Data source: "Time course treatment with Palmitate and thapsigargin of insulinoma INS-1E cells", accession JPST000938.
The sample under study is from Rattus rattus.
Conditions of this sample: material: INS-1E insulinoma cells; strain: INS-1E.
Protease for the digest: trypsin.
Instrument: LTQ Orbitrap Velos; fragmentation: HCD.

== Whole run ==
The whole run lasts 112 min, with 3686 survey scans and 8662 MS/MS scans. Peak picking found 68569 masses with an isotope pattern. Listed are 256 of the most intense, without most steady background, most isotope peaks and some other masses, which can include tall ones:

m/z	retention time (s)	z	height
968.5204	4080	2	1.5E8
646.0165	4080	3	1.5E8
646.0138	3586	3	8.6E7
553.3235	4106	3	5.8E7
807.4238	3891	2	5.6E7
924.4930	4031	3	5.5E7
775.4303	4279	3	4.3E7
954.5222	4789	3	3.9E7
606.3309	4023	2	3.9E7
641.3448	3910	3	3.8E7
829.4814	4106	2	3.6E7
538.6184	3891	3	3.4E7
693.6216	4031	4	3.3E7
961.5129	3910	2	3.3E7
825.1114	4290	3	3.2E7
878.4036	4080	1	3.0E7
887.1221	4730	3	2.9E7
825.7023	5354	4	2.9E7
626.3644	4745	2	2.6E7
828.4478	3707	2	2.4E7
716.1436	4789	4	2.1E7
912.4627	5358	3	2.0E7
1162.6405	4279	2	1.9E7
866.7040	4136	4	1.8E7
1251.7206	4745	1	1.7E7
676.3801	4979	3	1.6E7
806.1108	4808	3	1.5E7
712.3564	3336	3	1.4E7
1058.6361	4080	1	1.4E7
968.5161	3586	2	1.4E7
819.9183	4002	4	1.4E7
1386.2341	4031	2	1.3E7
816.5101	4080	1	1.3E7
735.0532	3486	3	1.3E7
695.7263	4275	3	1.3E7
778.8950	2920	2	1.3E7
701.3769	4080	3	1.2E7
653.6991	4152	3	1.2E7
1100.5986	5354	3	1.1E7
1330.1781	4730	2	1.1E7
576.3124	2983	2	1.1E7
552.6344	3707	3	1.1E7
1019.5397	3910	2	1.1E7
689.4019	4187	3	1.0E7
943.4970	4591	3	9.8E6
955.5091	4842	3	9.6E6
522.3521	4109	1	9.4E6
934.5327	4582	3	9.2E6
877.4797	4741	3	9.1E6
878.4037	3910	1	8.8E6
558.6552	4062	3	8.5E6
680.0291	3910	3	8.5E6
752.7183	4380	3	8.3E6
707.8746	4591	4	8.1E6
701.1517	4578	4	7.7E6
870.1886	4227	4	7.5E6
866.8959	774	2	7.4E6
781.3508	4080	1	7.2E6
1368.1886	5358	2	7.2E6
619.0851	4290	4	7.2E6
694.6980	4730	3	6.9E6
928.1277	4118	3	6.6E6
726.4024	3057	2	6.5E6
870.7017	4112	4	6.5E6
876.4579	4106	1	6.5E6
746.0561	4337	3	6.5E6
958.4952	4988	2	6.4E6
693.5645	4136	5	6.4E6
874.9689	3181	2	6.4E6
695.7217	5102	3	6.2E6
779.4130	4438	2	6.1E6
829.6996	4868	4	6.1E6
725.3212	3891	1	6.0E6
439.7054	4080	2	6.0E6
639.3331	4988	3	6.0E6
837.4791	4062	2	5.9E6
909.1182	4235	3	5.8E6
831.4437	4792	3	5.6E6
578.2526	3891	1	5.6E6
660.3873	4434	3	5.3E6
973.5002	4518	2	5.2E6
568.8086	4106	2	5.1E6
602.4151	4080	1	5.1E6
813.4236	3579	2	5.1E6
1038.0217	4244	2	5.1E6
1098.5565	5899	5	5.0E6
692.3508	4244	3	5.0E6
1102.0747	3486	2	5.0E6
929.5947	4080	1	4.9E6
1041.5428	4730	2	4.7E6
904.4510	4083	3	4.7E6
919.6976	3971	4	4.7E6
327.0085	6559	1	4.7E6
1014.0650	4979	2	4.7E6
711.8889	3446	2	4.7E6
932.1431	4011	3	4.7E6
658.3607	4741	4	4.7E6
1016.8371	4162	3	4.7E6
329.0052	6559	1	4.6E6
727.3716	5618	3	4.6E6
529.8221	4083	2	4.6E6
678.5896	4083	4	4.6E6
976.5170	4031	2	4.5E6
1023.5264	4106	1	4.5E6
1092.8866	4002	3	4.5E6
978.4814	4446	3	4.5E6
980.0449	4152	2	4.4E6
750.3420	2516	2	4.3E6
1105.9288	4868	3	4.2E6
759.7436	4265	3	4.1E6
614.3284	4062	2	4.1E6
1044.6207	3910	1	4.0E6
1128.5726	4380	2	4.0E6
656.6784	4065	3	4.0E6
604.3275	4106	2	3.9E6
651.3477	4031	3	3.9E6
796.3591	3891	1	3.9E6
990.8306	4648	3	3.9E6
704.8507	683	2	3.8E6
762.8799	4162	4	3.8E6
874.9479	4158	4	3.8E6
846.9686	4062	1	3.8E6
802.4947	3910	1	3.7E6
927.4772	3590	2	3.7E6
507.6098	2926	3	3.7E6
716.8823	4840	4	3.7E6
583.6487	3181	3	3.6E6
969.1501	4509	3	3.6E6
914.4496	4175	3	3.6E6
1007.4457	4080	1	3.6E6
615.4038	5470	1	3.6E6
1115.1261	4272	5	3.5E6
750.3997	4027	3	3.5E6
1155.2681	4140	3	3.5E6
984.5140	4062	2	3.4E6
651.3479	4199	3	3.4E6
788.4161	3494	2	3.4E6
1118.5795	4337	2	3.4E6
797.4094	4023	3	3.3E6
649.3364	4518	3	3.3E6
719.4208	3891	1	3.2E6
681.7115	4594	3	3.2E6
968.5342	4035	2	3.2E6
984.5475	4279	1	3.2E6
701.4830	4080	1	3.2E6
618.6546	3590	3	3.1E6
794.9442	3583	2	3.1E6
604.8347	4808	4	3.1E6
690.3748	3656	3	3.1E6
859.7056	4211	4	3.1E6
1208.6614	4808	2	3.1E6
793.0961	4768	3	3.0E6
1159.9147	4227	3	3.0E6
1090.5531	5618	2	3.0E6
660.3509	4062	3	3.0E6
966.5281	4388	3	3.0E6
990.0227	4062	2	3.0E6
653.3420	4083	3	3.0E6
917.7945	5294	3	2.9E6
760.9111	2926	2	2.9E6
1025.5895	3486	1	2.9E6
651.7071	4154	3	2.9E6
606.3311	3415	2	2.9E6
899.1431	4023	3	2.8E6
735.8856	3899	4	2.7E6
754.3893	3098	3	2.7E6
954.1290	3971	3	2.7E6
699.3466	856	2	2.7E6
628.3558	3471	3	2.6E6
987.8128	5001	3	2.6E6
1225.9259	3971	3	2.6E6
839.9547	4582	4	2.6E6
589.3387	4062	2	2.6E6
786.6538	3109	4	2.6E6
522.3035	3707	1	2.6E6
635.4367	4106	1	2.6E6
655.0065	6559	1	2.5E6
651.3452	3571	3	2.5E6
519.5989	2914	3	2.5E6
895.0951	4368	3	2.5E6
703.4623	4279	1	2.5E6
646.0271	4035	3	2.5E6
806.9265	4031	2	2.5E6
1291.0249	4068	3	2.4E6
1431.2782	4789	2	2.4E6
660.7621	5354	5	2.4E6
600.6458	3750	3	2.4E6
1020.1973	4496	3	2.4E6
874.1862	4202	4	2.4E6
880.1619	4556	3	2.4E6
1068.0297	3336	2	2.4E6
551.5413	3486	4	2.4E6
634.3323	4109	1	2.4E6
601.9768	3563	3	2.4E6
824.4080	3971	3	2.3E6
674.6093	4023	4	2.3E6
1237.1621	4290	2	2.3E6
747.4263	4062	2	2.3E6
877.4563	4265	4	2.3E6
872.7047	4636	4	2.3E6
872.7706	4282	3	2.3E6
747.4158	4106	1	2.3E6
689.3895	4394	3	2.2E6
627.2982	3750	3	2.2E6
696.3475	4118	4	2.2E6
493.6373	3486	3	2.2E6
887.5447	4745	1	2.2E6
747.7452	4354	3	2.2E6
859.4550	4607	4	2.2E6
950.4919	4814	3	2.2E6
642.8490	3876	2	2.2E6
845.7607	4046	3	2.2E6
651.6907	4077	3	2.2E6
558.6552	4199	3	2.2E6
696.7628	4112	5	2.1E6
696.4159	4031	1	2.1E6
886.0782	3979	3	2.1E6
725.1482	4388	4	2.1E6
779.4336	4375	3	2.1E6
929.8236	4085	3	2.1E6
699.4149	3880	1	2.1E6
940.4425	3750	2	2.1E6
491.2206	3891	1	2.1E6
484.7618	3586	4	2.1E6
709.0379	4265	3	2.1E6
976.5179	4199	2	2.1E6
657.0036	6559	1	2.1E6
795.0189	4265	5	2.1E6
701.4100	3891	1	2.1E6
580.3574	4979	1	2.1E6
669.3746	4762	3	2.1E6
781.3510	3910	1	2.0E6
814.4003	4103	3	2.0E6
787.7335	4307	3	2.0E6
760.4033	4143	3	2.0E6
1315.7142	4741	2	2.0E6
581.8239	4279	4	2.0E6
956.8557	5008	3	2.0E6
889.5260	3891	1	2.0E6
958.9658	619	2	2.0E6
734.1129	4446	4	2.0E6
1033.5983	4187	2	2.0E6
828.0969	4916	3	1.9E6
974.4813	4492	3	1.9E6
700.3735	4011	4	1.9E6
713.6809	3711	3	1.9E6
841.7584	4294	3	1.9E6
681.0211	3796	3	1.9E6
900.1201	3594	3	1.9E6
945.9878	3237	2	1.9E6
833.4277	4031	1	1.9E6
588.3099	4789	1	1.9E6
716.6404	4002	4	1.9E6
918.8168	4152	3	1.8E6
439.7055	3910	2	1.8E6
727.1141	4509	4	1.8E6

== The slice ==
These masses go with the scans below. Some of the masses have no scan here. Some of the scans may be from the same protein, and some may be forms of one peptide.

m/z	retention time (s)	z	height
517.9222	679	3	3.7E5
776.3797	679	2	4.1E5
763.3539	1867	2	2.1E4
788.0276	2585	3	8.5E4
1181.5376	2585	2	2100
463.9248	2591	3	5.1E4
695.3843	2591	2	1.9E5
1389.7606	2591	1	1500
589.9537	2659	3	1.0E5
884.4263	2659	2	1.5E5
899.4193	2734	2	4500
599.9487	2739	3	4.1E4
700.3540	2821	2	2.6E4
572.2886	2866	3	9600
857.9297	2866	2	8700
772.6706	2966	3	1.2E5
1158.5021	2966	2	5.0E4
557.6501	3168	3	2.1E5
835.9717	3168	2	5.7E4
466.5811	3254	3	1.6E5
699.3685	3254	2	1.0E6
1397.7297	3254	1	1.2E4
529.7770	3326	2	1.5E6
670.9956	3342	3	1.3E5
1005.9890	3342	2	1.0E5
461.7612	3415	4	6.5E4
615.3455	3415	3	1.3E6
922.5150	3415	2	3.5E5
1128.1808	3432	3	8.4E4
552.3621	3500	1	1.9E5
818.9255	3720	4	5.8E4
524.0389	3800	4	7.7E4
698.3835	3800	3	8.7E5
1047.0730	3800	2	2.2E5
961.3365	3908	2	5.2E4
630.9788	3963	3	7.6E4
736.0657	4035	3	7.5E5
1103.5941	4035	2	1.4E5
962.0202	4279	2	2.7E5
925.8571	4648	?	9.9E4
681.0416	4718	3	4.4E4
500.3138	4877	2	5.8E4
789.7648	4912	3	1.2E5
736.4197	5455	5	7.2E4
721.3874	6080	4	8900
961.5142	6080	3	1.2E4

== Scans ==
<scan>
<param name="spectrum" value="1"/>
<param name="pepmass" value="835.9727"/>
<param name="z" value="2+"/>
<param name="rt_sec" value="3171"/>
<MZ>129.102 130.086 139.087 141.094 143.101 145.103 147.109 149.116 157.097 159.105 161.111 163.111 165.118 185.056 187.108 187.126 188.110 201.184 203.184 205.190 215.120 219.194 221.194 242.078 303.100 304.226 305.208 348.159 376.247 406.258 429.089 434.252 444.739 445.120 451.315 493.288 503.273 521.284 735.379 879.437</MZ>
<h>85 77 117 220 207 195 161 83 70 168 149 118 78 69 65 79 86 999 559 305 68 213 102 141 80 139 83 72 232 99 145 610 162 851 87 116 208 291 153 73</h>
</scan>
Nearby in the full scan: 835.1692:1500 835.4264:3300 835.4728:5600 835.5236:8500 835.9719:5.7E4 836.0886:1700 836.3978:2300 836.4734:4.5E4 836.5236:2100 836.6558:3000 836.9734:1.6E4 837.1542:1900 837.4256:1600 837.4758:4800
Peptide candidates: {"[iTRAQ8plex]-ESVDSGLLDK[iTRAQ8plex]": "99%"}
Annotation: b1 = 434.252, b2 = 521.284, b2-H2O = 503.273, b4 = 735.379, a2 = 493.288, a1 = 406.258, y1 = 451.315, intact tag = 305.208, b6 = 879.437

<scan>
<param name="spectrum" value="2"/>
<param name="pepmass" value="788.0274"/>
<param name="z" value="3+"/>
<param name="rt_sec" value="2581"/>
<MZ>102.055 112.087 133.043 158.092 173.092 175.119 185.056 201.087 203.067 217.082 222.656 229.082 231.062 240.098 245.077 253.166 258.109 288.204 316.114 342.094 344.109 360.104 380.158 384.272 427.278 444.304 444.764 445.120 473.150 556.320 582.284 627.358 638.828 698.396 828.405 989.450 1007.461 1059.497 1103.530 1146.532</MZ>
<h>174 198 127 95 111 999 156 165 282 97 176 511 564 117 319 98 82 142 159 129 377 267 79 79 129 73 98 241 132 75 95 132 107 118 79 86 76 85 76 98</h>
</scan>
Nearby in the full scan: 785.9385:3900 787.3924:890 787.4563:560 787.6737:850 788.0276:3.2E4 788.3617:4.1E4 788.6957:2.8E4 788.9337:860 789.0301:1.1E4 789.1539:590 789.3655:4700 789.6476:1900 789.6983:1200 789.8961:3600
Peptide candidates: {"[Acetyl]-ADDEAEQERLSGGSC[Carbamidomethyl]AAELRR": "90%"}
Annotation: y1 = 175.119, int(DD) = 231.062, b2 = 229.082, b3 = 344.109, int(DE) = 245.077, int(DD-CO) = 203.067, int(DDE) = 360.104, immonium R-NH3 = 112.087, y3++ = 222.656, immonium E = 102.055, a2 = 201.087, a3 = 316.114, y5-NH3 = 627.358, b4 = 473.150, int(DDE-H2O) = 342.094, y3-NH3 = 427.278, immonium C(cam) = 133.043, y6-NH3 = 698.396, int(EQ-H2O) = 240.098, y12++ = 638.828, y11-NH3 = 1146.532, int(DE-CO) = 217.082, y1-NH3 = 158.092, y11++ = 582.284, y10-NH3 = 1059.497, int(EQ) = 258.109, y4-NH3 = 556.320, y3 = 444.304

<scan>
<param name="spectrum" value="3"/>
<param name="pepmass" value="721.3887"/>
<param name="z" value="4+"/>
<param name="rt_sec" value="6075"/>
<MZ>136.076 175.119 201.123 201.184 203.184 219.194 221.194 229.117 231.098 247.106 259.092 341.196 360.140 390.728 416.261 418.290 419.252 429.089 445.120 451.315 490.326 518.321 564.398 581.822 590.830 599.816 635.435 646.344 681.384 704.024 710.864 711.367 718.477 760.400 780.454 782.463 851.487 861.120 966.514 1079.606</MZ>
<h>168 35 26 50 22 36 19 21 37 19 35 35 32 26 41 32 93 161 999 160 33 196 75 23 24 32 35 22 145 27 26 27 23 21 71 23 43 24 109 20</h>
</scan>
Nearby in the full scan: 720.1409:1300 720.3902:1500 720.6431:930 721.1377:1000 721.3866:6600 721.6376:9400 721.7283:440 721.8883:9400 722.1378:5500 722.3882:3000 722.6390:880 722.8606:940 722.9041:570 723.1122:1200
Peptide candidates: {"[iTRAQ8plex]-NVYVADLTEEVVYTAEM[Oxidation]ALK[iTRAQ8plex]": "99%"}
Annotation: b2 = 518.321, immonium Y = 136.076, y1 = 451.315, b3 = 681.384, b6 = 966.514, b1 = 419.252, y2 = 564.398, b4 = 780.454, b5 = 851.487, y3 = 635.435, a2 = 490.326, int(TEE) = 360.140, y4-CH4SO = 718.477, y4 = 782.463, b7 = 1079.606

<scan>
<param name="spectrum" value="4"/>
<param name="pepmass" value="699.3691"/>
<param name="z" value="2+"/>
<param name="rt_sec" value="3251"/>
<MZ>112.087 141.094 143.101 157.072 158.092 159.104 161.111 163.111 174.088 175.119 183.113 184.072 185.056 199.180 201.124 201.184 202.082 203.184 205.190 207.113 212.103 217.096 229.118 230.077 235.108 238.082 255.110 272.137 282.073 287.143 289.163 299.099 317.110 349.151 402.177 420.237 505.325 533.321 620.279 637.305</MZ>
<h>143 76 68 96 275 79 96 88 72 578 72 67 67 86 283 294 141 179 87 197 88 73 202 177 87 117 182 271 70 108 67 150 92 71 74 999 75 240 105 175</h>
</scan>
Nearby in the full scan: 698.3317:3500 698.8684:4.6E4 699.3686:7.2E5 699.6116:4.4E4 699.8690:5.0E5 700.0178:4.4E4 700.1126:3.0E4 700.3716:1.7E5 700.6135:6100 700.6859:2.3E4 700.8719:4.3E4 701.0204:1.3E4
Peptide candidates: {"[iTRAQ8plex]-DLIDNSFNR": "99%"}
Annotation: b1 = 420.237, y1 = 175.119, int(ID-CO) = 201.124, y1-NH3 = 158.092, y2-NH3 = 272.137, b2 = 533.321, int(ID) = 229.118, int(SF-CO) = 207.113, int(DN) = 230.077, y5 = 637.305, int(DNS-H2O) = 299.099, immonium R-NH3 = 112.087, int(NS) = 202.082, y5-NH3 = 620.279, int(DNS) = 317.110, int(SF) = 235.108, a2 = 505.325, int(SF-H2O) = 217.096, int(NS-CO) = 174.088, int(NSF) = 349.151, y2 = 289.163, int(NS-H2O) = 184.072

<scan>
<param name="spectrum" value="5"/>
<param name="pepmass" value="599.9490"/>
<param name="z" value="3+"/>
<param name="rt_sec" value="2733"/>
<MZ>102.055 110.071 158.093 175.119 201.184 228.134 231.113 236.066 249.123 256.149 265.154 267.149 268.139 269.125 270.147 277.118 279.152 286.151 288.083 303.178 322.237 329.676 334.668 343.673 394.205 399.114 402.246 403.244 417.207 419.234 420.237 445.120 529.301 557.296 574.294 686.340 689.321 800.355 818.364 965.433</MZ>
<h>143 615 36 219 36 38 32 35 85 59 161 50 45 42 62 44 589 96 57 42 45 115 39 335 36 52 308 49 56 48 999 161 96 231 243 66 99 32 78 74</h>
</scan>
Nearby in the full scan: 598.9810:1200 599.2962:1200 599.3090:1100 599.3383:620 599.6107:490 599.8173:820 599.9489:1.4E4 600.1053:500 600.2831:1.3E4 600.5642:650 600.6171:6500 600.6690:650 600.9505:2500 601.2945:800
Peptide candidates: {"[iTRAQ8plex]-DHEFFEDGDVQR": "99%"}
Annotation: b1 = 420.237, immonium H = 110.071, b2++ = 279.152, b3++ = 343.673, y3 = 402.246, y5 = 574.294, b2 = 557.296, y1 = 175.119, immonium E = 102.055, y6 = 689.321, y2-NH3 = 286.151, a2 = 529.301, int(EF-CO) = 249.123, y7 = 818.364, y8 = 965.433, b3 = 686.340, b2-H2O++ = 270.147, int(DGD) = 288.083, b4++ = 417.207, y3 M+1 = 403.244, int(EF) = 277.118, y2 = 303.178, b3-H2O++ = 334.668, int(VQ) = 228.134, y1-NH3 = 158.093, y7-H2O = 800.355

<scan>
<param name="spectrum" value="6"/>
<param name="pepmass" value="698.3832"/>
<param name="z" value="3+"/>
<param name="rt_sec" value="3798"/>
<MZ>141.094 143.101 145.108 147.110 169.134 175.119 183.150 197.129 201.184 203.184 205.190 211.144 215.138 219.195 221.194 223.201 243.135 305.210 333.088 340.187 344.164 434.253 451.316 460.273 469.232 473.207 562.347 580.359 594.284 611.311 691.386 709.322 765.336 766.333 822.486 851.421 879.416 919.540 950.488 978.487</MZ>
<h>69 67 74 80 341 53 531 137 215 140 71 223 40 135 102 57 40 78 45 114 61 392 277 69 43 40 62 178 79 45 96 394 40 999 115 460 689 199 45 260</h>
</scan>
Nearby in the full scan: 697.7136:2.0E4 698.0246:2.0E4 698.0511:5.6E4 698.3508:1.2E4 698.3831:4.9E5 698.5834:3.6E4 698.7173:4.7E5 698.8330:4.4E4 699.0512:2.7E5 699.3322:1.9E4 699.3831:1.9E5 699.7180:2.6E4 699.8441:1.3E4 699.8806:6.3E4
Peptide candidates: {"[iTRAQ8plex]-EC[Carbamidomethyl]DGIVPVPLEEK[iTRAQ8plex]": "99%"}
Annotation: b4 = 766.333, b5 = 879.416, int(PL-CO) = 183.150, a5 = 851.421, b1 = 434.253, int(VP-CO) = 169.134, y1 = 451.316, b6 = 978.487, int(PL) = 211.144, y5 = 919.540, y2 = 580.359, int(VP) = 197.129, y4 = 822.486, int(PLE) = 340.187, y3-H2O = 691.386, b2 = 594.284, intact tag = 305.210, y5++ = 460.273, y2-H2O = 562.347, a6 = 950.488, int(C[Carbamidomethyl]DG) = 333.088, int(PLEE) = 469.232, int(LE-CO) = 215.138, int(LE) = 243.135

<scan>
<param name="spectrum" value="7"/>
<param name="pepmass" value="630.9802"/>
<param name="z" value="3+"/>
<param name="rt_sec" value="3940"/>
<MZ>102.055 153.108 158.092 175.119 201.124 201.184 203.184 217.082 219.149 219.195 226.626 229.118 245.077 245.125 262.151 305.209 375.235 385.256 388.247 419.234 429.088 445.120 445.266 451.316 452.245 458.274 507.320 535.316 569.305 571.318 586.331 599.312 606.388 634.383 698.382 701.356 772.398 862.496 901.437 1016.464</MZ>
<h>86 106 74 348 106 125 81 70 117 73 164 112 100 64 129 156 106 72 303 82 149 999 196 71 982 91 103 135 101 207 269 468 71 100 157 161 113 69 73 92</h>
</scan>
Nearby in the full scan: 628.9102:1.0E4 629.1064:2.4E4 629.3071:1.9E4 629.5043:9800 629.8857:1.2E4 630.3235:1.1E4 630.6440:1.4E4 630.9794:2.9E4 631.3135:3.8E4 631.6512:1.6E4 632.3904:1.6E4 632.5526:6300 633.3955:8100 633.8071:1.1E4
Peptide candidates: not identified

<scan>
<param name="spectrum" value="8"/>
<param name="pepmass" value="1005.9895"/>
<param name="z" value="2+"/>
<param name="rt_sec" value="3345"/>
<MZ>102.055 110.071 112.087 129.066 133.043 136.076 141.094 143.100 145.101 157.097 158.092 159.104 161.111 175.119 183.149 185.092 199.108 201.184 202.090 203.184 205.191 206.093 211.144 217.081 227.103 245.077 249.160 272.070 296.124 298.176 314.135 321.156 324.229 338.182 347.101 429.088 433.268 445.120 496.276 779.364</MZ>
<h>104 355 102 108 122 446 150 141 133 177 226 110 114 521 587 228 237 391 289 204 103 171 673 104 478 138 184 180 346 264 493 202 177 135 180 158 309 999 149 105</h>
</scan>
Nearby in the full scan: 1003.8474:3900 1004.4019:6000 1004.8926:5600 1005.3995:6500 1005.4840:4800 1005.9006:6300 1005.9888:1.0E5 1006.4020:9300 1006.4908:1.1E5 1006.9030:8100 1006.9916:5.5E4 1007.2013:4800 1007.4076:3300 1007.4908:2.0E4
Peptide candidates: {"[iTRAQ8plex]-QC[Carbamidomethyl]ADEEPESPLLYR": "90%"}
Annotation: y1 = 175.119, immonium Y = 136.076, b1 = 433.268, y1-NH3 = 158.092, y2-NH3 = 321.156, y2 = 338.182, immonium C(cam) = 133.043, b4 = 779.364, immonium E = 102.055, immonium R-NH3 = 112.087

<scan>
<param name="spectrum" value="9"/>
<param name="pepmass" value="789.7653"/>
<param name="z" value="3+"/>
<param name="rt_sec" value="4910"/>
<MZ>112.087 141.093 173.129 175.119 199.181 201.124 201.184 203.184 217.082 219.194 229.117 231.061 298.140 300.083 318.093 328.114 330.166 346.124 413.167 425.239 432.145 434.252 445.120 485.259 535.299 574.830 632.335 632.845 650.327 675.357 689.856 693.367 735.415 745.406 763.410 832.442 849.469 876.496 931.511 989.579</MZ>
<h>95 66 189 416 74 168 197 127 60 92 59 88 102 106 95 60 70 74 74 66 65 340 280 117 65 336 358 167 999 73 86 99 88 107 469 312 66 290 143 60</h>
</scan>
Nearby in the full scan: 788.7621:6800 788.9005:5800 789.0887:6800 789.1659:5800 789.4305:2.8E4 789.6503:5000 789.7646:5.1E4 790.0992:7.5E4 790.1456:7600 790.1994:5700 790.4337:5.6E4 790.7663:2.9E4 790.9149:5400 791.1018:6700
Peptide candidates: {"[iTRAQ8plex]-ETDLLLDDSLVSLFGNRR": "99%"}
Annotation: b3 = 650.327, b4 = 763.410, y1 = 175.119, y11++ = 632.335, b1 = 434.252, y10++ = 574.830, y7-NH3 = 832.442, b5 = 876.496, int(SL-CO) = 173.129, int(SL) = 201.124, y11++ M+1 = 632.845, y8-NH3 = 931.511, y4-NH3 = 485.259, b4-H2O = 745.406, int(DDS-H2O) = 300.083, int(DDS) = 318.093, immonium R-NH3 = 112.087, int(DD) = 231.061, a4 = 735.415, y12++ = 689.856, int(TDL) = 330.166, y7 = 849.469, y7++ = 425.239, b2 = 535.299, b6 = 989.579, int(TD) = 217.082, int(DL) = 229.117

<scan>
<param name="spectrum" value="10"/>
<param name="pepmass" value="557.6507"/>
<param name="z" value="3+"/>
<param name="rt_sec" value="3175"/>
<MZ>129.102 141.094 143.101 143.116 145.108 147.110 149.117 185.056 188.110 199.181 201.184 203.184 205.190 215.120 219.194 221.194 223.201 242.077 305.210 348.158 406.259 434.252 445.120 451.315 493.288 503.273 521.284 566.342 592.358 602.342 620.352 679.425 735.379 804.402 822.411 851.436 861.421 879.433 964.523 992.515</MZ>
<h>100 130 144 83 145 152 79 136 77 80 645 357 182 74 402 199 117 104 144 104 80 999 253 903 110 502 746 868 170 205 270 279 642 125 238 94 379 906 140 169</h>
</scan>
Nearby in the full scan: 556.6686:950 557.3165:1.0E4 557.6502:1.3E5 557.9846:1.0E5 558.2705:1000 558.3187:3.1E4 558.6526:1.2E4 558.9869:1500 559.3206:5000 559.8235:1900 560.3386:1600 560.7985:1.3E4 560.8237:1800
Same neutral mass as scan 1, at another charge and at about the same time. The peaks in common include scan 1's b1, b2, b4, b6 and y1.
Peptide candidates: {"[iTRAQ8plex]-ESVDSGLLDK[iTRAQ8plex]": "99%"}
Annotation: b1 = 434.252, b6 = 879.433, y1 = 451.315, y2 = 566.342, b2 = 521.284, b4 = 735.379, b2-H2O = 503.273, b6-H2O = 861.421, y3 = 679.425, b3 = 620.352, b5 = 822.411, b3-H2O = 602.342, a3 = 592.358, b7 = 992.515, intact tag = 305.210, a7 = 964.523, b5-H2O = 804.402, a2 = 493.288, a6 = 851.436, a1 = 406.259

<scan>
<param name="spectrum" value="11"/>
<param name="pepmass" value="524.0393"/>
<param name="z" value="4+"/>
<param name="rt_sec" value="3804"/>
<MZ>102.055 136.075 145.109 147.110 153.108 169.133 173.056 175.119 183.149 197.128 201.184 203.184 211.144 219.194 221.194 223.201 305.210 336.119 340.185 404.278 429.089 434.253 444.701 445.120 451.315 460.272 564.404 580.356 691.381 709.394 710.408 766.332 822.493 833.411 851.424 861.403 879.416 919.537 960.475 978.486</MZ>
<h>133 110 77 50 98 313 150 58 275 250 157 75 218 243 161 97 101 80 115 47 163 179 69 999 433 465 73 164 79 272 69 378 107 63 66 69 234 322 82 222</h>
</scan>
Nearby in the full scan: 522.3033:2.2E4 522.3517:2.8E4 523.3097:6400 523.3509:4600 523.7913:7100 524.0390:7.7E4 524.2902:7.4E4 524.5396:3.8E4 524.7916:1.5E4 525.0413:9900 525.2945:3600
Same neutral mass as scan 6, in a different charge state and at about the same time. Shared peaks include that scan's b4, b5, b6, y1, y2, y4, y5 and y5++.
Peptide candidates: {"[iTRAQ8plex]-EC[Carbamidomethyl]DGIVPVPLEEK[iTRAQ8plex]": "99%"}
Annotation: y5++ = 460.272, y1 = 451.315, b4 = 766.332, y5 = 919.537, int(VP-CO) = 169.133, int(PL-CO) = 183.149, y3 = 709.394, int(VP) = 197.128, b5 = 879.416, b6 = 978.486, int(PL) = 211.144, b1 = 434.253, y2 = 580.356, int(DG) = 173.056, immonium E = 102.055, int(PLE) = 340.185, y4 = 822.493, intact tag = 305.210, b6-H2O = 960.475, y3-H2O = 691.381, b5-H2O = 861.403, y3 M+1 = 710.408, a5 = 851.424

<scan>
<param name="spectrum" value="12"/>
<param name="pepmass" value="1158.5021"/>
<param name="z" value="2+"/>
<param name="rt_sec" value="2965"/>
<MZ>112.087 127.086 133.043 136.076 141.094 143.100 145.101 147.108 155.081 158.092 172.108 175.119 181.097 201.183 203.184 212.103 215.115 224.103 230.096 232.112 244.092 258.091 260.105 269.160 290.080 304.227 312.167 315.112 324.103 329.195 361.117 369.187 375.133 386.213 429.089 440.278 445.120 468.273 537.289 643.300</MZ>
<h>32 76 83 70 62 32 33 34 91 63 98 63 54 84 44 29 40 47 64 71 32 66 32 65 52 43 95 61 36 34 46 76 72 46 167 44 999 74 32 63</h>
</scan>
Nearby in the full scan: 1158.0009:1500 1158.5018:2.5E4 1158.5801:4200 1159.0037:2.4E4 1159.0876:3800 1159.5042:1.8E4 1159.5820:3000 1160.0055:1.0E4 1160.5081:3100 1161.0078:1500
Peptide candidates: {"[iTRAQ8plex]-YC[Carbamidomethyl]VDVNEC[Carbamidomethyl]EAEPC[Carbamidomethyl]GPGR": "90%"}
Annotation: y3-NH3 = 312.167, immonium C(cam) = 133.043, y4-NH3 = 369.187, b1 = 468.273, int(C[Carbamidomethyl]VD) = 375.133, immonium Y = 136.076, y1-NH3 = 158.092, y1 = 175.119, y6 = 643.300, int(PC[Carbamidomethyl]G) = 315.112, y4 = 386.213, int(C[Carbamidomethyl]EA) = 361.117, a1 = 440.278, y2-NH3 = 215.115, y3 = 329.195, immonium R-NH3 = 112.087, int(GPG) = 212.103

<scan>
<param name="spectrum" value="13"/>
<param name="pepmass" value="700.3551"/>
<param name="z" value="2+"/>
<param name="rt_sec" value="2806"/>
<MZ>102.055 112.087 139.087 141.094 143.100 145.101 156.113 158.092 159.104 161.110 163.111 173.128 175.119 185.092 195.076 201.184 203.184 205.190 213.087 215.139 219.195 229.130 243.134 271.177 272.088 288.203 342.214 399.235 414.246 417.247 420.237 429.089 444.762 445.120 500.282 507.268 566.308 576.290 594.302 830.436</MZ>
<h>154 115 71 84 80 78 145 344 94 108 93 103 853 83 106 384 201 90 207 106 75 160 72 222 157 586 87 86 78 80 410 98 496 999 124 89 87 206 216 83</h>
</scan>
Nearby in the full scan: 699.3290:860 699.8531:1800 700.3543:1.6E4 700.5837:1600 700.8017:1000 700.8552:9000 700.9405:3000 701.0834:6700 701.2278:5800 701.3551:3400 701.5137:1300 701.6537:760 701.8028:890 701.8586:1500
Peptide candidates: {"[iTRAQ8plex]-DSSIEM[Oxidation]ELR": "99%"}
Annotation: y1 = 175.119, y2 = 288.203, b1 = 420.237, y1-NH3 = 158.092, y2-NH3 = 271.177, b3 = 594.302, b3-H2O = 576.290, immonium E = 102.055, y4-CH4SO = 500.282, immonium R-NH3 = 112.087, int(IE-CO) = 215.139, b2 = 507.268, a3 = 566.308, y3-H2O = 399.235, y3 = 417.247, int(IE) = 243.134

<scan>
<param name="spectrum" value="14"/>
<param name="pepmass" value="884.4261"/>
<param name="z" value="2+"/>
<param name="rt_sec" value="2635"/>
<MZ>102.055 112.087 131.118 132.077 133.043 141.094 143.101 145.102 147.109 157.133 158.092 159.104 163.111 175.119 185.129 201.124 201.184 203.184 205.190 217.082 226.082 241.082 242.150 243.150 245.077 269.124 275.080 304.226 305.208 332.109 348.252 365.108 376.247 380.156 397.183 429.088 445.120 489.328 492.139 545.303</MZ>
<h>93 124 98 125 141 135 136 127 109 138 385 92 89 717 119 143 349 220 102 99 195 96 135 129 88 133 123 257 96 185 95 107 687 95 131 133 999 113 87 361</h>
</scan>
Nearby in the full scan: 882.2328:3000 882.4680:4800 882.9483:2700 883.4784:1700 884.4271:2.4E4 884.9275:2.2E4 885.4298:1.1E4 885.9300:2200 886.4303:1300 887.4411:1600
Peptide candidates: {"[iTRAQ8plex]-ALENC[Carbamidomethyl]SEDLQER": "90%"}
Annotation: y1 = 175.119, b1 = 376.247, y1-NH3 = 158.092, y4 = 545.303, int(SED) = 332.109, immonium C(cam) = 133.043, immonium R-NH3 = 112.087, b2 = 489.328, intact tag = 305.208, a1 = 348.252, immonium E = 102.055, int(C[Carbamidomethyl]SED) = 492.139

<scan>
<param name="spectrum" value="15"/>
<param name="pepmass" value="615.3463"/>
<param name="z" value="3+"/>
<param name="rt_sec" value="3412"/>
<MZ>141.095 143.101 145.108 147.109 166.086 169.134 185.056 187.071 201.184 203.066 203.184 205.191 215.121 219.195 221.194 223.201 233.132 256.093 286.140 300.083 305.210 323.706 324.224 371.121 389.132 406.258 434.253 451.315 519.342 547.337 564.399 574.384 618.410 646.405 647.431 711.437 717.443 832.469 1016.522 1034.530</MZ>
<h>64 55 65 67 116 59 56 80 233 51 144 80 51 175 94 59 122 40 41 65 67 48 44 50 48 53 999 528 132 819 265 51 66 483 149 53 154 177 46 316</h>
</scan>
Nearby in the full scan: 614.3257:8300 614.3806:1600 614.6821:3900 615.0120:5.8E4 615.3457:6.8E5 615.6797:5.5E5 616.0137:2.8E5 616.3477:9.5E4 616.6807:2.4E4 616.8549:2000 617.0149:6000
Peptide candidates: {"[iTRAQ8plex]-EIVADSDVM[Oxidation]LK[iTRAQ8plex]": "99%"}
Annotation: b1 = 434.253, b2 = 547.337, y1 = 451.315, b3 = 646.405, b7 = 1034.530, y2 = 564.399, b5 = 832.469, b4 = 717.443, y3-CH4SO = 647.431, a2 = 519.342, int(AD) = 187.071, intact tag = 305.210, a3 = 618.410, int(DS-H2O) = 185.056, a1 = 406.258, y3 = 711.437, int(DS) = 203.066, int(ADSD) = 389.132, b7-H2O = 1016.522, int(VAD) = 286.140

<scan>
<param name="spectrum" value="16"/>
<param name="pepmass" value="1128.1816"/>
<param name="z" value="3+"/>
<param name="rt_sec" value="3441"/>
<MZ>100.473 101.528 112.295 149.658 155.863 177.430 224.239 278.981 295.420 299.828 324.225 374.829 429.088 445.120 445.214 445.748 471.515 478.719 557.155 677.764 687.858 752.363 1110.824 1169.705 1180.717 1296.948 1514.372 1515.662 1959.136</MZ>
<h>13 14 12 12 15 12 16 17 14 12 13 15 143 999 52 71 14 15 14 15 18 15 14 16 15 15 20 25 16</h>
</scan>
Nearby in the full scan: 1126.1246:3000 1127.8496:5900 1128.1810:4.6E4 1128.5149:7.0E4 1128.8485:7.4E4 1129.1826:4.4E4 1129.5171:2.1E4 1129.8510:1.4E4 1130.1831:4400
Peptide candidates: no peptide assigned

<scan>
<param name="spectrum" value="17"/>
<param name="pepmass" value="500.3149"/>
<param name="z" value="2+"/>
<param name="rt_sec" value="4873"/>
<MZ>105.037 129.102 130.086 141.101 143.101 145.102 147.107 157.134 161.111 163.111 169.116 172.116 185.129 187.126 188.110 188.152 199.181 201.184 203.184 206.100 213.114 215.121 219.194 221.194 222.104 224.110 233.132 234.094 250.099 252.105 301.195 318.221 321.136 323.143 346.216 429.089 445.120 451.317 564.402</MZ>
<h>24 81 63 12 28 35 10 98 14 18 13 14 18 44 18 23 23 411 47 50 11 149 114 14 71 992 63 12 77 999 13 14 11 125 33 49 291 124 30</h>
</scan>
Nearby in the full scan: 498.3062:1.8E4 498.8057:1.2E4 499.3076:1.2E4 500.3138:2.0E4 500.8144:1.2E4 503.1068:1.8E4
Peptide candidates: no reliable match

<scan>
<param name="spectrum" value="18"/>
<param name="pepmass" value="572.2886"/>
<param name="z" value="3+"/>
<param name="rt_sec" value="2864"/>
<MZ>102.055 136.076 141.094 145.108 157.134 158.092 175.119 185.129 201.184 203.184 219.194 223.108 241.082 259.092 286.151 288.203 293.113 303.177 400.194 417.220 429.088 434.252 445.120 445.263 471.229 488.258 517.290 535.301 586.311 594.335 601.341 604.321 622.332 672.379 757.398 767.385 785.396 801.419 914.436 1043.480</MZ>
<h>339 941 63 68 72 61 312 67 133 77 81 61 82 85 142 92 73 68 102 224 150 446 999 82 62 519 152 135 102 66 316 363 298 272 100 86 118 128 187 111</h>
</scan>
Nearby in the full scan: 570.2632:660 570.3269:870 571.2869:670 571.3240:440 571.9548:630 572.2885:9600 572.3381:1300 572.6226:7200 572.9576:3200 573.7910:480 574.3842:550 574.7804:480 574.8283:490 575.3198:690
Peptide candidates: {"[iTRAQ8plex]-ETSYEEALANQR": "99%"}
Annotation: immonium Y = 136.076, y4 = 488.258, b1 = 434.252, b3-H2O = 604.321, immonium E = 102.055, y5 = 601.341, y1 = 175.119, b3 = 622.332, y6 = 672.379, y3 = 417.220, b5 = 914.436, b2-H2O = 517.290, y2-NH3 = 286.151, b2 = 535.301, y7 = 801.419, b4 = 785.396, b6 = 1043.480, y3-NH3 = 400.194, a4 = 757.398, b4-H2O = 767.385, int(EE) = 259.092, int(EE-H2O) = 241.082, int(YE) = 293.113, int(AL-CO) = 157.134, y2 = 303.177, int(AL) = 185.129, a3 = 594.335, y4-NH3 = 471.229, y1-NH3 = 158.092

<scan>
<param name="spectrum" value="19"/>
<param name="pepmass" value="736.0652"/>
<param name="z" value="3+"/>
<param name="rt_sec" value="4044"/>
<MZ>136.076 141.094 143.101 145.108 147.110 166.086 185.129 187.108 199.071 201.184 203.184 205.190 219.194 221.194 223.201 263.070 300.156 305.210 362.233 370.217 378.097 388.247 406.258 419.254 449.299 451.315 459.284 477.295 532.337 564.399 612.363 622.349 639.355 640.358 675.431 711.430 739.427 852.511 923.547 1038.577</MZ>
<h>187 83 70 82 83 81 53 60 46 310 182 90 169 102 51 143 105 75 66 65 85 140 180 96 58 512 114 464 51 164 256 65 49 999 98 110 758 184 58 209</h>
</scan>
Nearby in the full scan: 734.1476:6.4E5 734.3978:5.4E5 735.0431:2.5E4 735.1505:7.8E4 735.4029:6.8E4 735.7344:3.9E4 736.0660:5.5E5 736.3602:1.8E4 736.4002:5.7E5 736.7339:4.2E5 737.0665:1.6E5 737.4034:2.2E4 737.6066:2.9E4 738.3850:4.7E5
Peptide candidates: {"[iTRAQ8plex]-TAYVLADVM[Oxidation]DDQLK[iTRAQ8plex]": "99%"}
Annotation: b3 = 640.358, b4 = 739.427, y1 = 451.315, b2 = 477.295, a3 = 612.363, b7 = 1038.577, immonium Y = 136.076, b5 = 852.511, b1 = 406.258, y2 = 564.399, int(M[Oxidation]D) = 263.070, b2-H2O = 459.284, a4 = 711.430, int(LAD) = 300.156, y3-NH3 = 675.431, int(M[Oxidation]DD) = 378.097, intact tag = 305.210, b3-H2O = 622.349, b6 = 923.547, a2 = 449.299, int(LA) = 185.129

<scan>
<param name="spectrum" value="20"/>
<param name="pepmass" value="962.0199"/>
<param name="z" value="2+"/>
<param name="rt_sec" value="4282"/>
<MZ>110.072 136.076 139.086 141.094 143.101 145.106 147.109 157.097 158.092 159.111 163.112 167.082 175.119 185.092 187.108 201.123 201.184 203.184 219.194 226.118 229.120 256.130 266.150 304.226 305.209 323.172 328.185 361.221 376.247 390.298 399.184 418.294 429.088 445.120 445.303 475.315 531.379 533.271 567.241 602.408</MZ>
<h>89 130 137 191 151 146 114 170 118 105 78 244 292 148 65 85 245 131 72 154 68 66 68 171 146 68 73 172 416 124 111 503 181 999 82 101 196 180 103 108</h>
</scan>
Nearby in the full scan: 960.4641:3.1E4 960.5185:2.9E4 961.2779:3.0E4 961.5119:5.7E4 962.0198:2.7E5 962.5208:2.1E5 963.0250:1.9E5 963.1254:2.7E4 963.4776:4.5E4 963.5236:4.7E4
Peptide candidates: unknown

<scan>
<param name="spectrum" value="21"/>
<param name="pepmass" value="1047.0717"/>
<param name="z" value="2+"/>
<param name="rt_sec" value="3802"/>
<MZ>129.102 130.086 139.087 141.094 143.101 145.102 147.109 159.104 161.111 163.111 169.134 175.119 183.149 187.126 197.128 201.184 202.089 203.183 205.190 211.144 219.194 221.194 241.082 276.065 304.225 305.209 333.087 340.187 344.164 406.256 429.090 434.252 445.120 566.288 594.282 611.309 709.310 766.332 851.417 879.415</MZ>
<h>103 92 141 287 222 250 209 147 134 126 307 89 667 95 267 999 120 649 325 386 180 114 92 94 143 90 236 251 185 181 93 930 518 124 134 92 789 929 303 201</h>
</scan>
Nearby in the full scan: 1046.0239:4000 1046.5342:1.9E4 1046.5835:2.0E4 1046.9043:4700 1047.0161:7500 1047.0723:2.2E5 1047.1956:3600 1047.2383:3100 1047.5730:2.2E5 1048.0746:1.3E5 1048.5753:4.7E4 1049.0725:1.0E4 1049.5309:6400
The same neutral mass as scan 11, at another charge and at about the same time. The peaks in common include that scan's b1, b4 and b5.
Peptide candidates: {"[iTRAQ8plex]-EC[Carbamidomethyl]DGIVPVPLEEK[iTRAQ8plex]": "90%"}
Annotation: b1 = 434.252, b4 = 766.332, b3 = 709.310, a5 = 851.417, int(PLE) = 340.187, int(C[Carbamidomethyl]DG) = 333.087, b5 = 879.415, a1 = 406.256, b2 = 594.282, a2 = 566.288, intact tag = 305.209

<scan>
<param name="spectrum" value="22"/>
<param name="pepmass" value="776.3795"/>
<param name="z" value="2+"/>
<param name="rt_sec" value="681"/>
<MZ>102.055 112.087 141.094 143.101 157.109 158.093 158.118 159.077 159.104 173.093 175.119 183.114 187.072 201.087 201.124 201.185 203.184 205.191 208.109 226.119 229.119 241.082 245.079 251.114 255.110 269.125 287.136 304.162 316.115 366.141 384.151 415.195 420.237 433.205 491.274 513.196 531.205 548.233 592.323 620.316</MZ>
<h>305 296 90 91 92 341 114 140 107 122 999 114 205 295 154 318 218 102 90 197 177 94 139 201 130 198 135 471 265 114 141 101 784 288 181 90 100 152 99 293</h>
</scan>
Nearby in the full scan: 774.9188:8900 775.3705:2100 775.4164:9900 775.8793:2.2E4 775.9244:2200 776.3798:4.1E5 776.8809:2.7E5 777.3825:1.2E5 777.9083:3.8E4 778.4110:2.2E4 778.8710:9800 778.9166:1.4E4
Peptide candidates: {"[iTRAQ8plex]-DAEVERDEER": "99%"}
Annotation: y1 = 175.119, b1 = 420.237, y2 = 304.162, y1-NH3 = 158.093, immonium E = 102.055, immonium R-NH3 = 112.087, int(AE) = 201.087, b3 = 620.316, y3 = 433.205, b2 = 491.274, int(EV) = 229.119, int(EV-CO) = 201.124, y4 = 548.233, int(DE) = 245.079, y2-NH3 = 287.136, int(AE-CO) = 173.093, y3-H2O = 415.195, y4-NH3 = 531.205, a3 = 592.323, y1-H2O = 157.109

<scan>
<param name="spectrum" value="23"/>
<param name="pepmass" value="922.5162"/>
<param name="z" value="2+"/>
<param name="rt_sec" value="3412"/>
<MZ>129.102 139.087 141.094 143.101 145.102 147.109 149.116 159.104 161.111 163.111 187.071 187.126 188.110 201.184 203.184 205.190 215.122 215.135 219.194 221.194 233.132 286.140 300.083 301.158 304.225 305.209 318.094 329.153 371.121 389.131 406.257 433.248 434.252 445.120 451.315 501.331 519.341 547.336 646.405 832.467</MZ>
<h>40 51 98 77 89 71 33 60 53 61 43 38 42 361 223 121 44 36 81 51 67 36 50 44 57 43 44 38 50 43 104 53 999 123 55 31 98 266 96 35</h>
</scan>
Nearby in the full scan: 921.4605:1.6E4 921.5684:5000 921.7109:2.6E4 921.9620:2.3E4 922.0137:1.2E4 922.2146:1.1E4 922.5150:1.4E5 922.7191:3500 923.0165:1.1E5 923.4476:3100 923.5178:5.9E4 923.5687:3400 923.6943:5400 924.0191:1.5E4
Same neutral mass as scan 15, at another charge and at about the same time. The peaks in common include that scan's b1, b2, b3, b5 and y1.
Peptide candidates: {"[iTRAQ8plex]-EIVADSDVM[Oxidation]LK[iTRAQ8plex]": "99%"}
Annotation: b1 = 434.252, b2 = 547.336, a1 = 406.257, a2 = 519.341, b3 = 646.405, y1 = 451.315, int(DSD-H2O) = 300.083, int(DSD) = 318.094, int(ADSD) = 389.131, intact tag = 305.209, int(AD) = 187.071, int(VAD) = 286.140, b5 = 832.467

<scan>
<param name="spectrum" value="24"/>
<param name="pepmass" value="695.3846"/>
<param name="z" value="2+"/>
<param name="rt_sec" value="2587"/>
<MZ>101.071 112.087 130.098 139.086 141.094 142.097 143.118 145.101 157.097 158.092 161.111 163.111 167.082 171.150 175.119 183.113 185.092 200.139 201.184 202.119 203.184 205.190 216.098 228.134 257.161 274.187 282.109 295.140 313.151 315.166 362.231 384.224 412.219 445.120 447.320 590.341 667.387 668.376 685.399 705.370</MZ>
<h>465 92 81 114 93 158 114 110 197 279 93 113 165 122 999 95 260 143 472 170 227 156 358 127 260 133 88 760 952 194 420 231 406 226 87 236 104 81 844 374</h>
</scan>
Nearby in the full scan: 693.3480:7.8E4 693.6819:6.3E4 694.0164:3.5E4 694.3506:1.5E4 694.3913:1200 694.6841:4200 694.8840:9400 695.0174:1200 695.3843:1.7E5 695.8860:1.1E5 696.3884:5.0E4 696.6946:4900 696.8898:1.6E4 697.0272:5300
Peptide candidates: {"[iTRAQ8plex]-GLDDPSQVVR": "99%"}
Annotation: y1 = 175.119, int(PSQ) = 313.151, y6 = 685.399, int(PSQ-H2O) = 295.140, immonium Q = 101.071, b1 = 362.231, int(PSQV) = 412.219, b4 = 705.370, y1-NH3 = 158.092, y2-NH3 = 257.161, b3 = 590.341, int(SQV) = 315.166, y2 = 274.187, y6-H2O = 667.387, immonium R-NH3 = 112.087, a2 = 447.320, y6-NH3 = 668.376

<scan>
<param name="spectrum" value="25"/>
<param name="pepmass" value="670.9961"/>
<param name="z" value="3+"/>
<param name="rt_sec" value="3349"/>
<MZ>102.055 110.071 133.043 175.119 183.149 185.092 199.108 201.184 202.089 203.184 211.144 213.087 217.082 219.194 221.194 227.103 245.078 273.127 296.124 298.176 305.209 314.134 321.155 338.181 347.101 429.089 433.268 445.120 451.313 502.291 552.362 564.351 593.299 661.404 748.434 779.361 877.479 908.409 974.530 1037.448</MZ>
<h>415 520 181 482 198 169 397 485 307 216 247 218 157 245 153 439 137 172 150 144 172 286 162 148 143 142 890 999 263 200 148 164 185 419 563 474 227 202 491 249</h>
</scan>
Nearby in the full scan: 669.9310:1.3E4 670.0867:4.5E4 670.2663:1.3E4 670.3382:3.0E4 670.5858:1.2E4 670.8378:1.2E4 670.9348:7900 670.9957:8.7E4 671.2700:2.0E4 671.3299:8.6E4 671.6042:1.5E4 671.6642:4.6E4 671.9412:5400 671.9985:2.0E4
Same neutral mass as scan 8, at another charge and at about the same time. Shared peaks include that scan's b1, b4, y1 and y2.
Peptide candidates: {"[iTRAQ8plex]-QC[Carbamidomethyl]ADEEPESPLLYR": "99%"}
Annotation: b1 = 433.268, y6 = 748.434, y8 = 974.530, y1 = 175.119, b4 = 779.361, y5 = 661.404, immonium E = 102.055, int(PES) = 314.134, b6 = 1037.448, y7 = 877.479, b5 = 908.409, b2 = 593.299, immonium C(cam) = 133.043, intact tag = 305.209, y4 = 564.351, y2-NH3 = 321.155, int(PES-H2O) = 296.124, y2 = 338.181, int(SPL) = 298.176, int(C[Carbamidomethyl]AD) = 347.101

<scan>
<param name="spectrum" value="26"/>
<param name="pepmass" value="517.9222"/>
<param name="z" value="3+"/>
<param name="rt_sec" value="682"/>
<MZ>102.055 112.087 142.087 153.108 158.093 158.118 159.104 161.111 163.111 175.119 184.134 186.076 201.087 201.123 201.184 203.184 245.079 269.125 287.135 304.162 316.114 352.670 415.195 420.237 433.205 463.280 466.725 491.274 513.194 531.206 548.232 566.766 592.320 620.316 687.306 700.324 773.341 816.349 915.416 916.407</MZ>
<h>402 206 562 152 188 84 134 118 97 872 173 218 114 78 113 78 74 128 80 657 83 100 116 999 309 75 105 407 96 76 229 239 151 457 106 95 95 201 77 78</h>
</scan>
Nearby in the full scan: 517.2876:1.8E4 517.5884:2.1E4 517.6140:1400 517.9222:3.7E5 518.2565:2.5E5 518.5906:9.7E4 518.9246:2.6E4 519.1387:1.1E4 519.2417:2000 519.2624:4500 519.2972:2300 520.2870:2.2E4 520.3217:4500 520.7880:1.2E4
The same neutral mass as scan 22, at another charge and at about the same time. Shared peaks include that scan's b1, b2, b3, y1, y2, y3 and y4.
Peptide candidates: {"[iTRAQ8plex]-DAEVERDEER": "99%"}
Annotation: b1 = 420.237, y1 = 175.119, y2 = 304.162, b3 = 620.316, b2 = 491.274, immonium E = 102.055, y3 = 433.205, y9++ = 566.766, y4 = 548.232, immonium R-NH3 = 112.087, y6-NH3 = 816.349, y1-NH3 = 158.093, a3 = 592.320, y3-H2O = 415.195, int(AE) = 201.087, y5-NH3 = 687.306, y7++ = 466.725, y5++ = 352.670, y2-NH3 = 287.135, y7-NH3 M+1 = 916.407, y7-NH3 = 915.416, y4-NH3 = 531.206, a2 = 463.280, int(DE) = 245.079

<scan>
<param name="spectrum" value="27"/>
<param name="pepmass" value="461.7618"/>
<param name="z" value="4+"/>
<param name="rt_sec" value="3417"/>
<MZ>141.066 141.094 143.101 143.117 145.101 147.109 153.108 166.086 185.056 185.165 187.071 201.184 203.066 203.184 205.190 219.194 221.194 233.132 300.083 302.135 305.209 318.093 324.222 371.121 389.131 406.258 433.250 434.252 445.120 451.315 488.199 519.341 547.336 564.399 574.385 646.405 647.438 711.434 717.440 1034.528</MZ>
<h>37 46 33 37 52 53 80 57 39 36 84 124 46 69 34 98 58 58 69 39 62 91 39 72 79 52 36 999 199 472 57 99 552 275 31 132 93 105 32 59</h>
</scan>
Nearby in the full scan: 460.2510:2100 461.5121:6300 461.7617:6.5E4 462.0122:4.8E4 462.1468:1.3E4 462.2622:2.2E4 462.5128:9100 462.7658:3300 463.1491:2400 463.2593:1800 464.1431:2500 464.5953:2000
The same neutral mass as scan 23, in a different charge state and at about the same time. Recurring here: that scan's b1, b2, b3 and y1.
Peptide candidates: {"[iTRAQ8plex]-EIVADSDVM[Oxidation]LK[iTRAQ8plex]": "99%"}
Annotation: b1 = 434.252, b2 = 547.336, y1 = 451.315, y2 = 564.399, b3 = 646.405, y3 = 711.434, a2 = 519.341, y3-CH4SO = 647.438, int(DSD) = 318.093, int(AD) = 187.071, int(ADSD) = 389.131, int(DSD-H2O) = 300.083, intact tag = 305.209, b7 = 1034.528, a1 = 406.258, int(DS) = 203.066, int(SDV) = 302.135, int(DS-H2O) = 185.056, b4 = 717.440

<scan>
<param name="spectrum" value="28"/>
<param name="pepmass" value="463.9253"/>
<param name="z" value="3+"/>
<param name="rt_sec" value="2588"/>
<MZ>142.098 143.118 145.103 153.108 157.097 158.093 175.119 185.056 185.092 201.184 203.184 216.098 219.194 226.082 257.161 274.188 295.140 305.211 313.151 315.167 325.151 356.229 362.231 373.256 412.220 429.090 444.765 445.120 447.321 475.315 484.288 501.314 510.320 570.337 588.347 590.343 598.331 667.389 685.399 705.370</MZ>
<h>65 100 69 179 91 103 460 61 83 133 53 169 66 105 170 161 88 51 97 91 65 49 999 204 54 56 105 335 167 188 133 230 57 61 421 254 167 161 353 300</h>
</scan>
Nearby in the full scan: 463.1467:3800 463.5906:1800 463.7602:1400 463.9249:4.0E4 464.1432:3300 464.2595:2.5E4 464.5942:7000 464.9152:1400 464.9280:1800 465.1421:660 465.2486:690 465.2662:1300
Same neutral mass as scan 24, at another charge and at about the same time. Recurring here: scan 24's b1, b3, b4, y1, y2 and y6.
Peptide candidates: {"[iTRAQ8plex]-GLDDPSQVVR": "99%"}
Annotation: b1 = 362.231, y1 = 175.119, y5 = 588.347, y6 = 685.399, b4 = 705.370, b3 = 590.343, y4 = 501.314, y3 = 373.256, b2 = 475.315, y2-NH3 = 257.161, int(SQ) = 216.098, a2 = 447.321, y6-H2O = 667.389, y2 = 274.188, y4-NH3 = 484.288, y1-NH3 = 158.093, int(PSQ) = 313.151, int(PS-CO) = 157.097, int(SQV) = 315.167, int(PSQ-H2O) = 295.140, int(PS) = 185.092, y5-H2O = 570.337, int(PSQV) = 412.220, intact tag = 305.211, y3-NH3 = 356.229

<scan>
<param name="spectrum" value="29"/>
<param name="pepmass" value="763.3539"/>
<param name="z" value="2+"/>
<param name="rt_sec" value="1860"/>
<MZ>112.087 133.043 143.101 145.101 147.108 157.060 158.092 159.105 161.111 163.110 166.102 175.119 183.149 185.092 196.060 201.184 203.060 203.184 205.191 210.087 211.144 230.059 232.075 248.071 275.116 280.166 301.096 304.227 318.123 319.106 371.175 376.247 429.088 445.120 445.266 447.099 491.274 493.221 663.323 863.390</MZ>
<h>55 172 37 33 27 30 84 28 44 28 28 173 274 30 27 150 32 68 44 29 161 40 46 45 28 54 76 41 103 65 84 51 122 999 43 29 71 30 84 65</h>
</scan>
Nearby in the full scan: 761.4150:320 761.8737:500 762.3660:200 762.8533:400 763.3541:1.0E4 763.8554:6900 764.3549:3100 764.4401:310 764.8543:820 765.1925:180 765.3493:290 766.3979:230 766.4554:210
Peptide candidates: {"[iTRAQ8plex]-ADGDPLC[Carbamidomethyl]SAC[Carbamidomethyl]R": "99%"}
Annotation: y1 = 175.119, immonium C(cam) = 133.043, y2-NH3 = 318.123, b4 = 663.323, y1-NH3 = 158.092, b2 = 491.274, y7 = 863.390, immonium R-NH3 = 112.087, b1 = 376.247, y4 = 493.221

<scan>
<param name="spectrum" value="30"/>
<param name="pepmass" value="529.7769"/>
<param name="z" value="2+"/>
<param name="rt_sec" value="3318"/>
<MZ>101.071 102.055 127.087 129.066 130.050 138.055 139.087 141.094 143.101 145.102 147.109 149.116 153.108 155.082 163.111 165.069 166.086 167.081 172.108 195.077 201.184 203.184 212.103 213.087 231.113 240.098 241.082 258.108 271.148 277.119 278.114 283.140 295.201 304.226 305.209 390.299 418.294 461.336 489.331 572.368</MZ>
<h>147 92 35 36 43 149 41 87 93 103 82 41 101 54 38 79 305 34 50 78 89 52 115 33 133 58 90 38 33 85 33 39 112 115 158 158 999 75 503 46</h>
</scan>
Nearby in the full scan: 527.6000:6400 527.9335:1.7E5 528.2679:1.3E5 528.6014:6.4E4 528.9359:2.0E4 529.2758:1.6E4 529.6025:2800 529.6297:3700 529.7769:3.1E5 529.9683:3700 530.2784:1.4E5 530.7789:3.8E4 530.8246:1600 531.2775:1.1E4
Peptide candidates: no confident match

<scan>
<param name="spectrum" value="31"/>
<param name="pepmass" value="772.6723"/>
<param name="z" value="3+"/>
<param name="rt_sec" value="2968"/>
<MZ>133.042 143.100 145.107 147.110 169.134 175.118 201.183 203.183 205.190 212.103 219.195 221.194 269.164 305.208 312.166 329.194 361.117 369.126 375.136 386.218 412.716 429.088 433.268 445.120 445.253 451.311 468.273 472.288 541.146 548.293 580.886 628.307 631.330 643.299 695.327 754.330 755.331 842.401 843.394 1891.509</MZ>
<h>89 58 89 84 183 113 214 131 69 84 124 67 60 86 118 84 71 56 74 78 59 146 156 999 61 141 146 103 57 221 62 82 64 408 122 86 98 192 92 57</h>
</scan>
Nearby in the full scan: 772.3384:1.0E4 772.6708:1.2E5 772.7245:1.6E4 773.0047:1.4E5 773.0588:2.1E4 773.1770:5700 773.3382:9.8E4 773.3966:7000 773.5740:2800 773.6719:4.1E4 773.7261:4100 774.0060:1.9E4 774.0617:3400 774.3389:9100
The same neutral mass as scan 12, at another charge and at about the same time. The peaks in common include that scan's b1, y1, y3, y4 and y6.
Peptide candidates: {"[iTRAQ8plex]-YC[Carbamidomethyl]VDVNEC[Carbamidomethyl]EAEPC[Carbamidomethyl]GPGR": "99%"}
Annotation: y6 = 643.299, b4 = 842.401, b1 = 468.273, y3-NH3 = 312.166, y1 = 175.118, y7-NH3 = 755.331, y8 = 843.394, immonium C(cam) = 133.042, intact tag = 305.208, y7-H2O = 754.330, int(GPG) = 212.103, y3 = 329.194, b2 = 628.307, y4 = 386.218, int(C[Carbamidomethyl]VD) = 375.136, int(C[Carbamidomethyl]EA) = 361.117

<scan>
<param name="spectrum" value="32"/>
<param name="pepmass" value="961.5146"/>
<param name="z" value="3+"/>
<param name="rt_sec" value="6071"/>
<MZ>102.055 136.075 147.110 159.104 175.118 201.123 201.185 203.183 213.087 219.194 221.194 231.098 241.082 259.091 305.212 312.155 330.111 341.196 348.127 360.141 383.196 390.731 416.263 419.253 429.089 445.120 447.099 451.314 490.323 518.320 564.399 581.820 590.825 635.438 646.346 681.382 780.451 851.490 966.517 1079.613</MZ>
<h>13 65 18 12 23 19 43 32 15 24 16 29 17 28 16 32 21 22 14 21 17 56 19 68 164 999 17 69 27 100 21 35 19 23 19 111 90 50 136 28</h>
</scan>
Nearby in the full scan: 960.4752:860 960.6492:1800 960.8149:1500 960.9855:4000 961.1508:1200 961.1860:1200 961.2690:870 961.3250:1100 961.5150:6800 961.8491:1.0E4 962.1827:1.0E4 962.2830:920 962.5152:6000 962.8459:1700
The same neutral mass as scan 3, in a different charge state and at about the same time. Shared peaks include scan 3's b3, b4, b5, b6, b7, y1, y2 and y3.
Peptide candidates: {"[iTRAQ8plex]-NVYVADLTEEVVYTAEM[Oxidation]ALK[iTRAQ8plex]": "99%"}
Annotation: b6 = 966.517, b3 = 681.382, b2 = 518.320, b4 = 780.451, y1 = 451.314, b1 = 419.253, immonium Y = 136.075, b5 = 851.490, b7 = 1079.613, a2 = 490.323, y3 = 635.438, y2 = 564.399, int(TEE) = 360.141, intact tag = 305.212, immonium E = 102.055

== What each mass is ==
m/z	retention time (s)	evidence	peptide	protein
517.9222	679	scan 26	[iTRAQ8plex]-DAEVERDEER	Myh14
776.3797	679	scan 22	[iTRAQ8plex]-DAEVERDEER	Myh14
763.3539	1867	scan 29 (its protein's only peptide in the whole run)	[iTRAQ8plex]-ADGDPLC[Carbamidomethyl]SAC[Carbamidomethyl]R	Rnf187 (rests on one peptide)
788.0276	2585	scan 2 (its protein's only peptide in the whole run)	[Acetyl]-ADDEAEQERLSGGSC[Carbamidomethyl]AAELRR	Zfp292 (rests on one peptide)
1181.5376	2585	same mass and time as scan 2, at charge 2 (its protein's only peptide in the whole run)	[Acetyl]-ADDEAEQERLSGGSC[Carbamidomethyl]AAELRR	Zfp292 (rests on one peptide)
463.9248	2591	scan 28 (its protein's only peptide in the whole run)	[iTRAQ8plex]-GLDDPSQVVR	Ipo4 (rests on one peptide)
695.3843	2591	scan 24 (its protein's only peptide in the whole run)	[iTRAQ8plex]-GLDDPSQVVR	Ipo4 (rests on one peptide)
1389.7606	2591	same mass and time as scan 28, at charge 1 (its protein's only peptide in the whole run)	[iTRAQ8plex]-GLDDPSQVVR	Ipo4 (rests on one peptide)
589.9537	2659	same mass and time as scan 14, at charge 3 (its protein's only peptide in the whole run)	[iTRAQ8plex]-ALENC[Carbamidomethyl]SEDLQER	Cbr3 (rests on one peptide)
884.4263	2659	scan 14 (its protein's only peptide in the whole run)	[iTRAQ8plex]-ALENC[Carbamidomethyl]SEDLQER	Cbr3 (rests on one peptide)
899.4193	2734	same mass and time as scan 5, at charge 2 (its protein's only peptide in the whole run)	[iTRAQ8plex]-DHEFFEDGDVQR	Zfp511 (rests on one peptide)
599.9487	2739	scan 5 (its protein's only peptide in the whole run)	[iTRAQ8plex]-DHEFFEDGDVQR	Zfp511 (rests on one peptide)
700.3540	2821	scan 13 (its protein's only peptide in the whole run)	[iTRAQ8plex]-DSSIEM[Oxidation]ELR	Mga (rests on one peptide)
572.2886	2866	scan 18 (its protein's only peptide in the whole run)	[iTRAQ8plex]-ETSYEEALANQR	Rrbp1 (rests on one peptide)
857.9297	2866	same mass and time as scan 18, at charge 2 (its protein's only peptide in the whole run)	[iTRAQ8plex]-ETSYEEALANQR	Rrbp1 (rests on one peptide)
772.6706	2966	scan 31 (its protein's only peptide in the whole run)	[iTRAQ8plex]-YC[Carbamidomethyl]VDVNEC[Carbamidomethyl]EAEPC[Carbamidomethyl]GPGR	Ltbp3 (rests on one peptide)
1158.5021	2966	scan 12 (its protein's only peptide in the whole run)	[iTRAQ8plex]-YC[Carbamidomethyl]VDVNEC[Carbamidomethyl]EAEPC[Carbamidomethyl]GPGR	Ltbp3 (rests on one peptide)
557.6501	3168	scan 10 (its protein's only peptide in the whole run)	[iTRAQ8plex]-ESVDSGLLDK[iTRAQ8plex]	Snx19 (rests on one peptide)
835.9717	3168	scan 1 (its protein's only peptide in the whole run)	[iTRAQ8plex]-ESVDSGLLDK[iTRAQ8plex]	Snx19 (rests on one peptide)
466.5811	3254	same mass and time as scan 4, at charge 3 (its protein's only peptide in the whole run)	[iTRAQ8plex]-DLIDNSFNR	Ftsj3 (rests on one peptide)
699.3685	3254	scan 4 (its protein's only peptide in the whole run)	[iTRAQ8plex]-DLIDNSFNR	Ftsj3 (rests on one peptide)
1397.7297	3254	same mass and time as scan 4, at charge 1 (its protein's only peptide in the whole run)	[iTRAQ8plex]-DLIDNSFNR	Ftsj3 (rests on one peptide)
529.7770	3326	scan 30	unassigned	-
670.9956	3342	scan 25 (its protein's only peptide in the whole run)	[iTRAQ8plex]-QC[Carbamidomethyl]ADEEPESPLLYR	Rassf6 (rests on one peptide)
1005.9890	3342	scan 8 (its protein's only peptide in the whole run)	[iTRAQ8plex]-QC[Carbamidomethyl]ADEEPESPLLYR	Rassf6 (rests on one peptide)
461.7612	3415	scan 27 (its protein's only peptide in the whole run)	[iTRAQ8plex]-EIVADSDVM[Oxidation]LK[iTRAQ8plex]	Nt5c3a (rests on one peptide)
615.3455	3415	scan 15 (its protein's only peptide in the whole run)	[iTRAQ8plex]-EIVADSDVM[Oxidation]LK[iTRAQ8plex]	Nt5c3a (rests on one peptide)
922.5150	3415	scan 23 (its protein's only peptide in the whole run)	[iTRAQ8plex]-EIVADSDVM[Oxidation]LK[iTRAQ8plex]	Nt5c3a (rests on one peptide)
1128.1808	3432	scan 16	unassigned	-
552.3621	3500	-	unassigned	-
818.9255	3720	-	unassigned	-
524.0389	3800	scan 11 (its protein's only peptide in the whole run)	[iTRAQ8plex]-EC[Carbamidomethyl]DGIVPVPLEEK[iTRAQ8plex]	Mrps6 (rests on one peptide)
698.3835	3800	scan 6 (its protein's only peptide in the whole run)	[iTRAQ8plex]-EC[Carbamidomethyl]DGIVPVPLEEK[iTRAQ8plex]	Mrps6 (rests on one peptide)
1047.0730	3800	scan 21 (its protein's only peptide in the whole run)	[iTRAQ8plex]-EC[Carbamidomethyl]DGIVPVPLEEK[iTRAQ8plex]	Mrps6 (rests on one peptide)
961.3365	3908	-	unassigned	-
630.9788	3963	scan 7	unassigned	-
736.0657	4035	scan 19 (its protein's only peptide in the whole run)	[iTRAQ8plex]-TAYVLADVM[Oxidation]DDQLK[iTRAQ8plex]	Virma (rests on one peptide)
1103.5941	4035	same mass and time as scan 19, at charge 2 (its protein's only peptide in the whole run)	[iTRAQ8plex]-TAYVLADVM[Oxidation]DDQLK[iTRAQ8plex]	Virma (rests on one peptide)
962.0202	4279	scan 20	unassigned	-
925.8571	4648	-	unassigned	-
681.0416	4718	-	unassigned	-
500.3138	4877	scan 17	unassigned	-
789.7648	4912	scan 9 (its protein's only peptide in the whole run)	[iTRAQ8plex]-ETDLLLDDSLVSLFGNRR	Prdx5 (rests on one peptide)
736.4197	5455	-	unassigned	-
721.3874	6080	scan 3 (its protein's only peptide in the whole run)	[iTRAQ8plex]-NVYVADLTEEVVYTAEM[Oxidation]ALK[iTRAQ8plex]	Cenpe (rests on one peptide)
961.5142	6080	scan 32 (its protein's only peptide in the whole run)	[iTRAQ8plex]-NVYVADLTEEVVYTAEM[Oxidation]ALK[iTRAQ8plex]	Cenpe (rests on one peptide)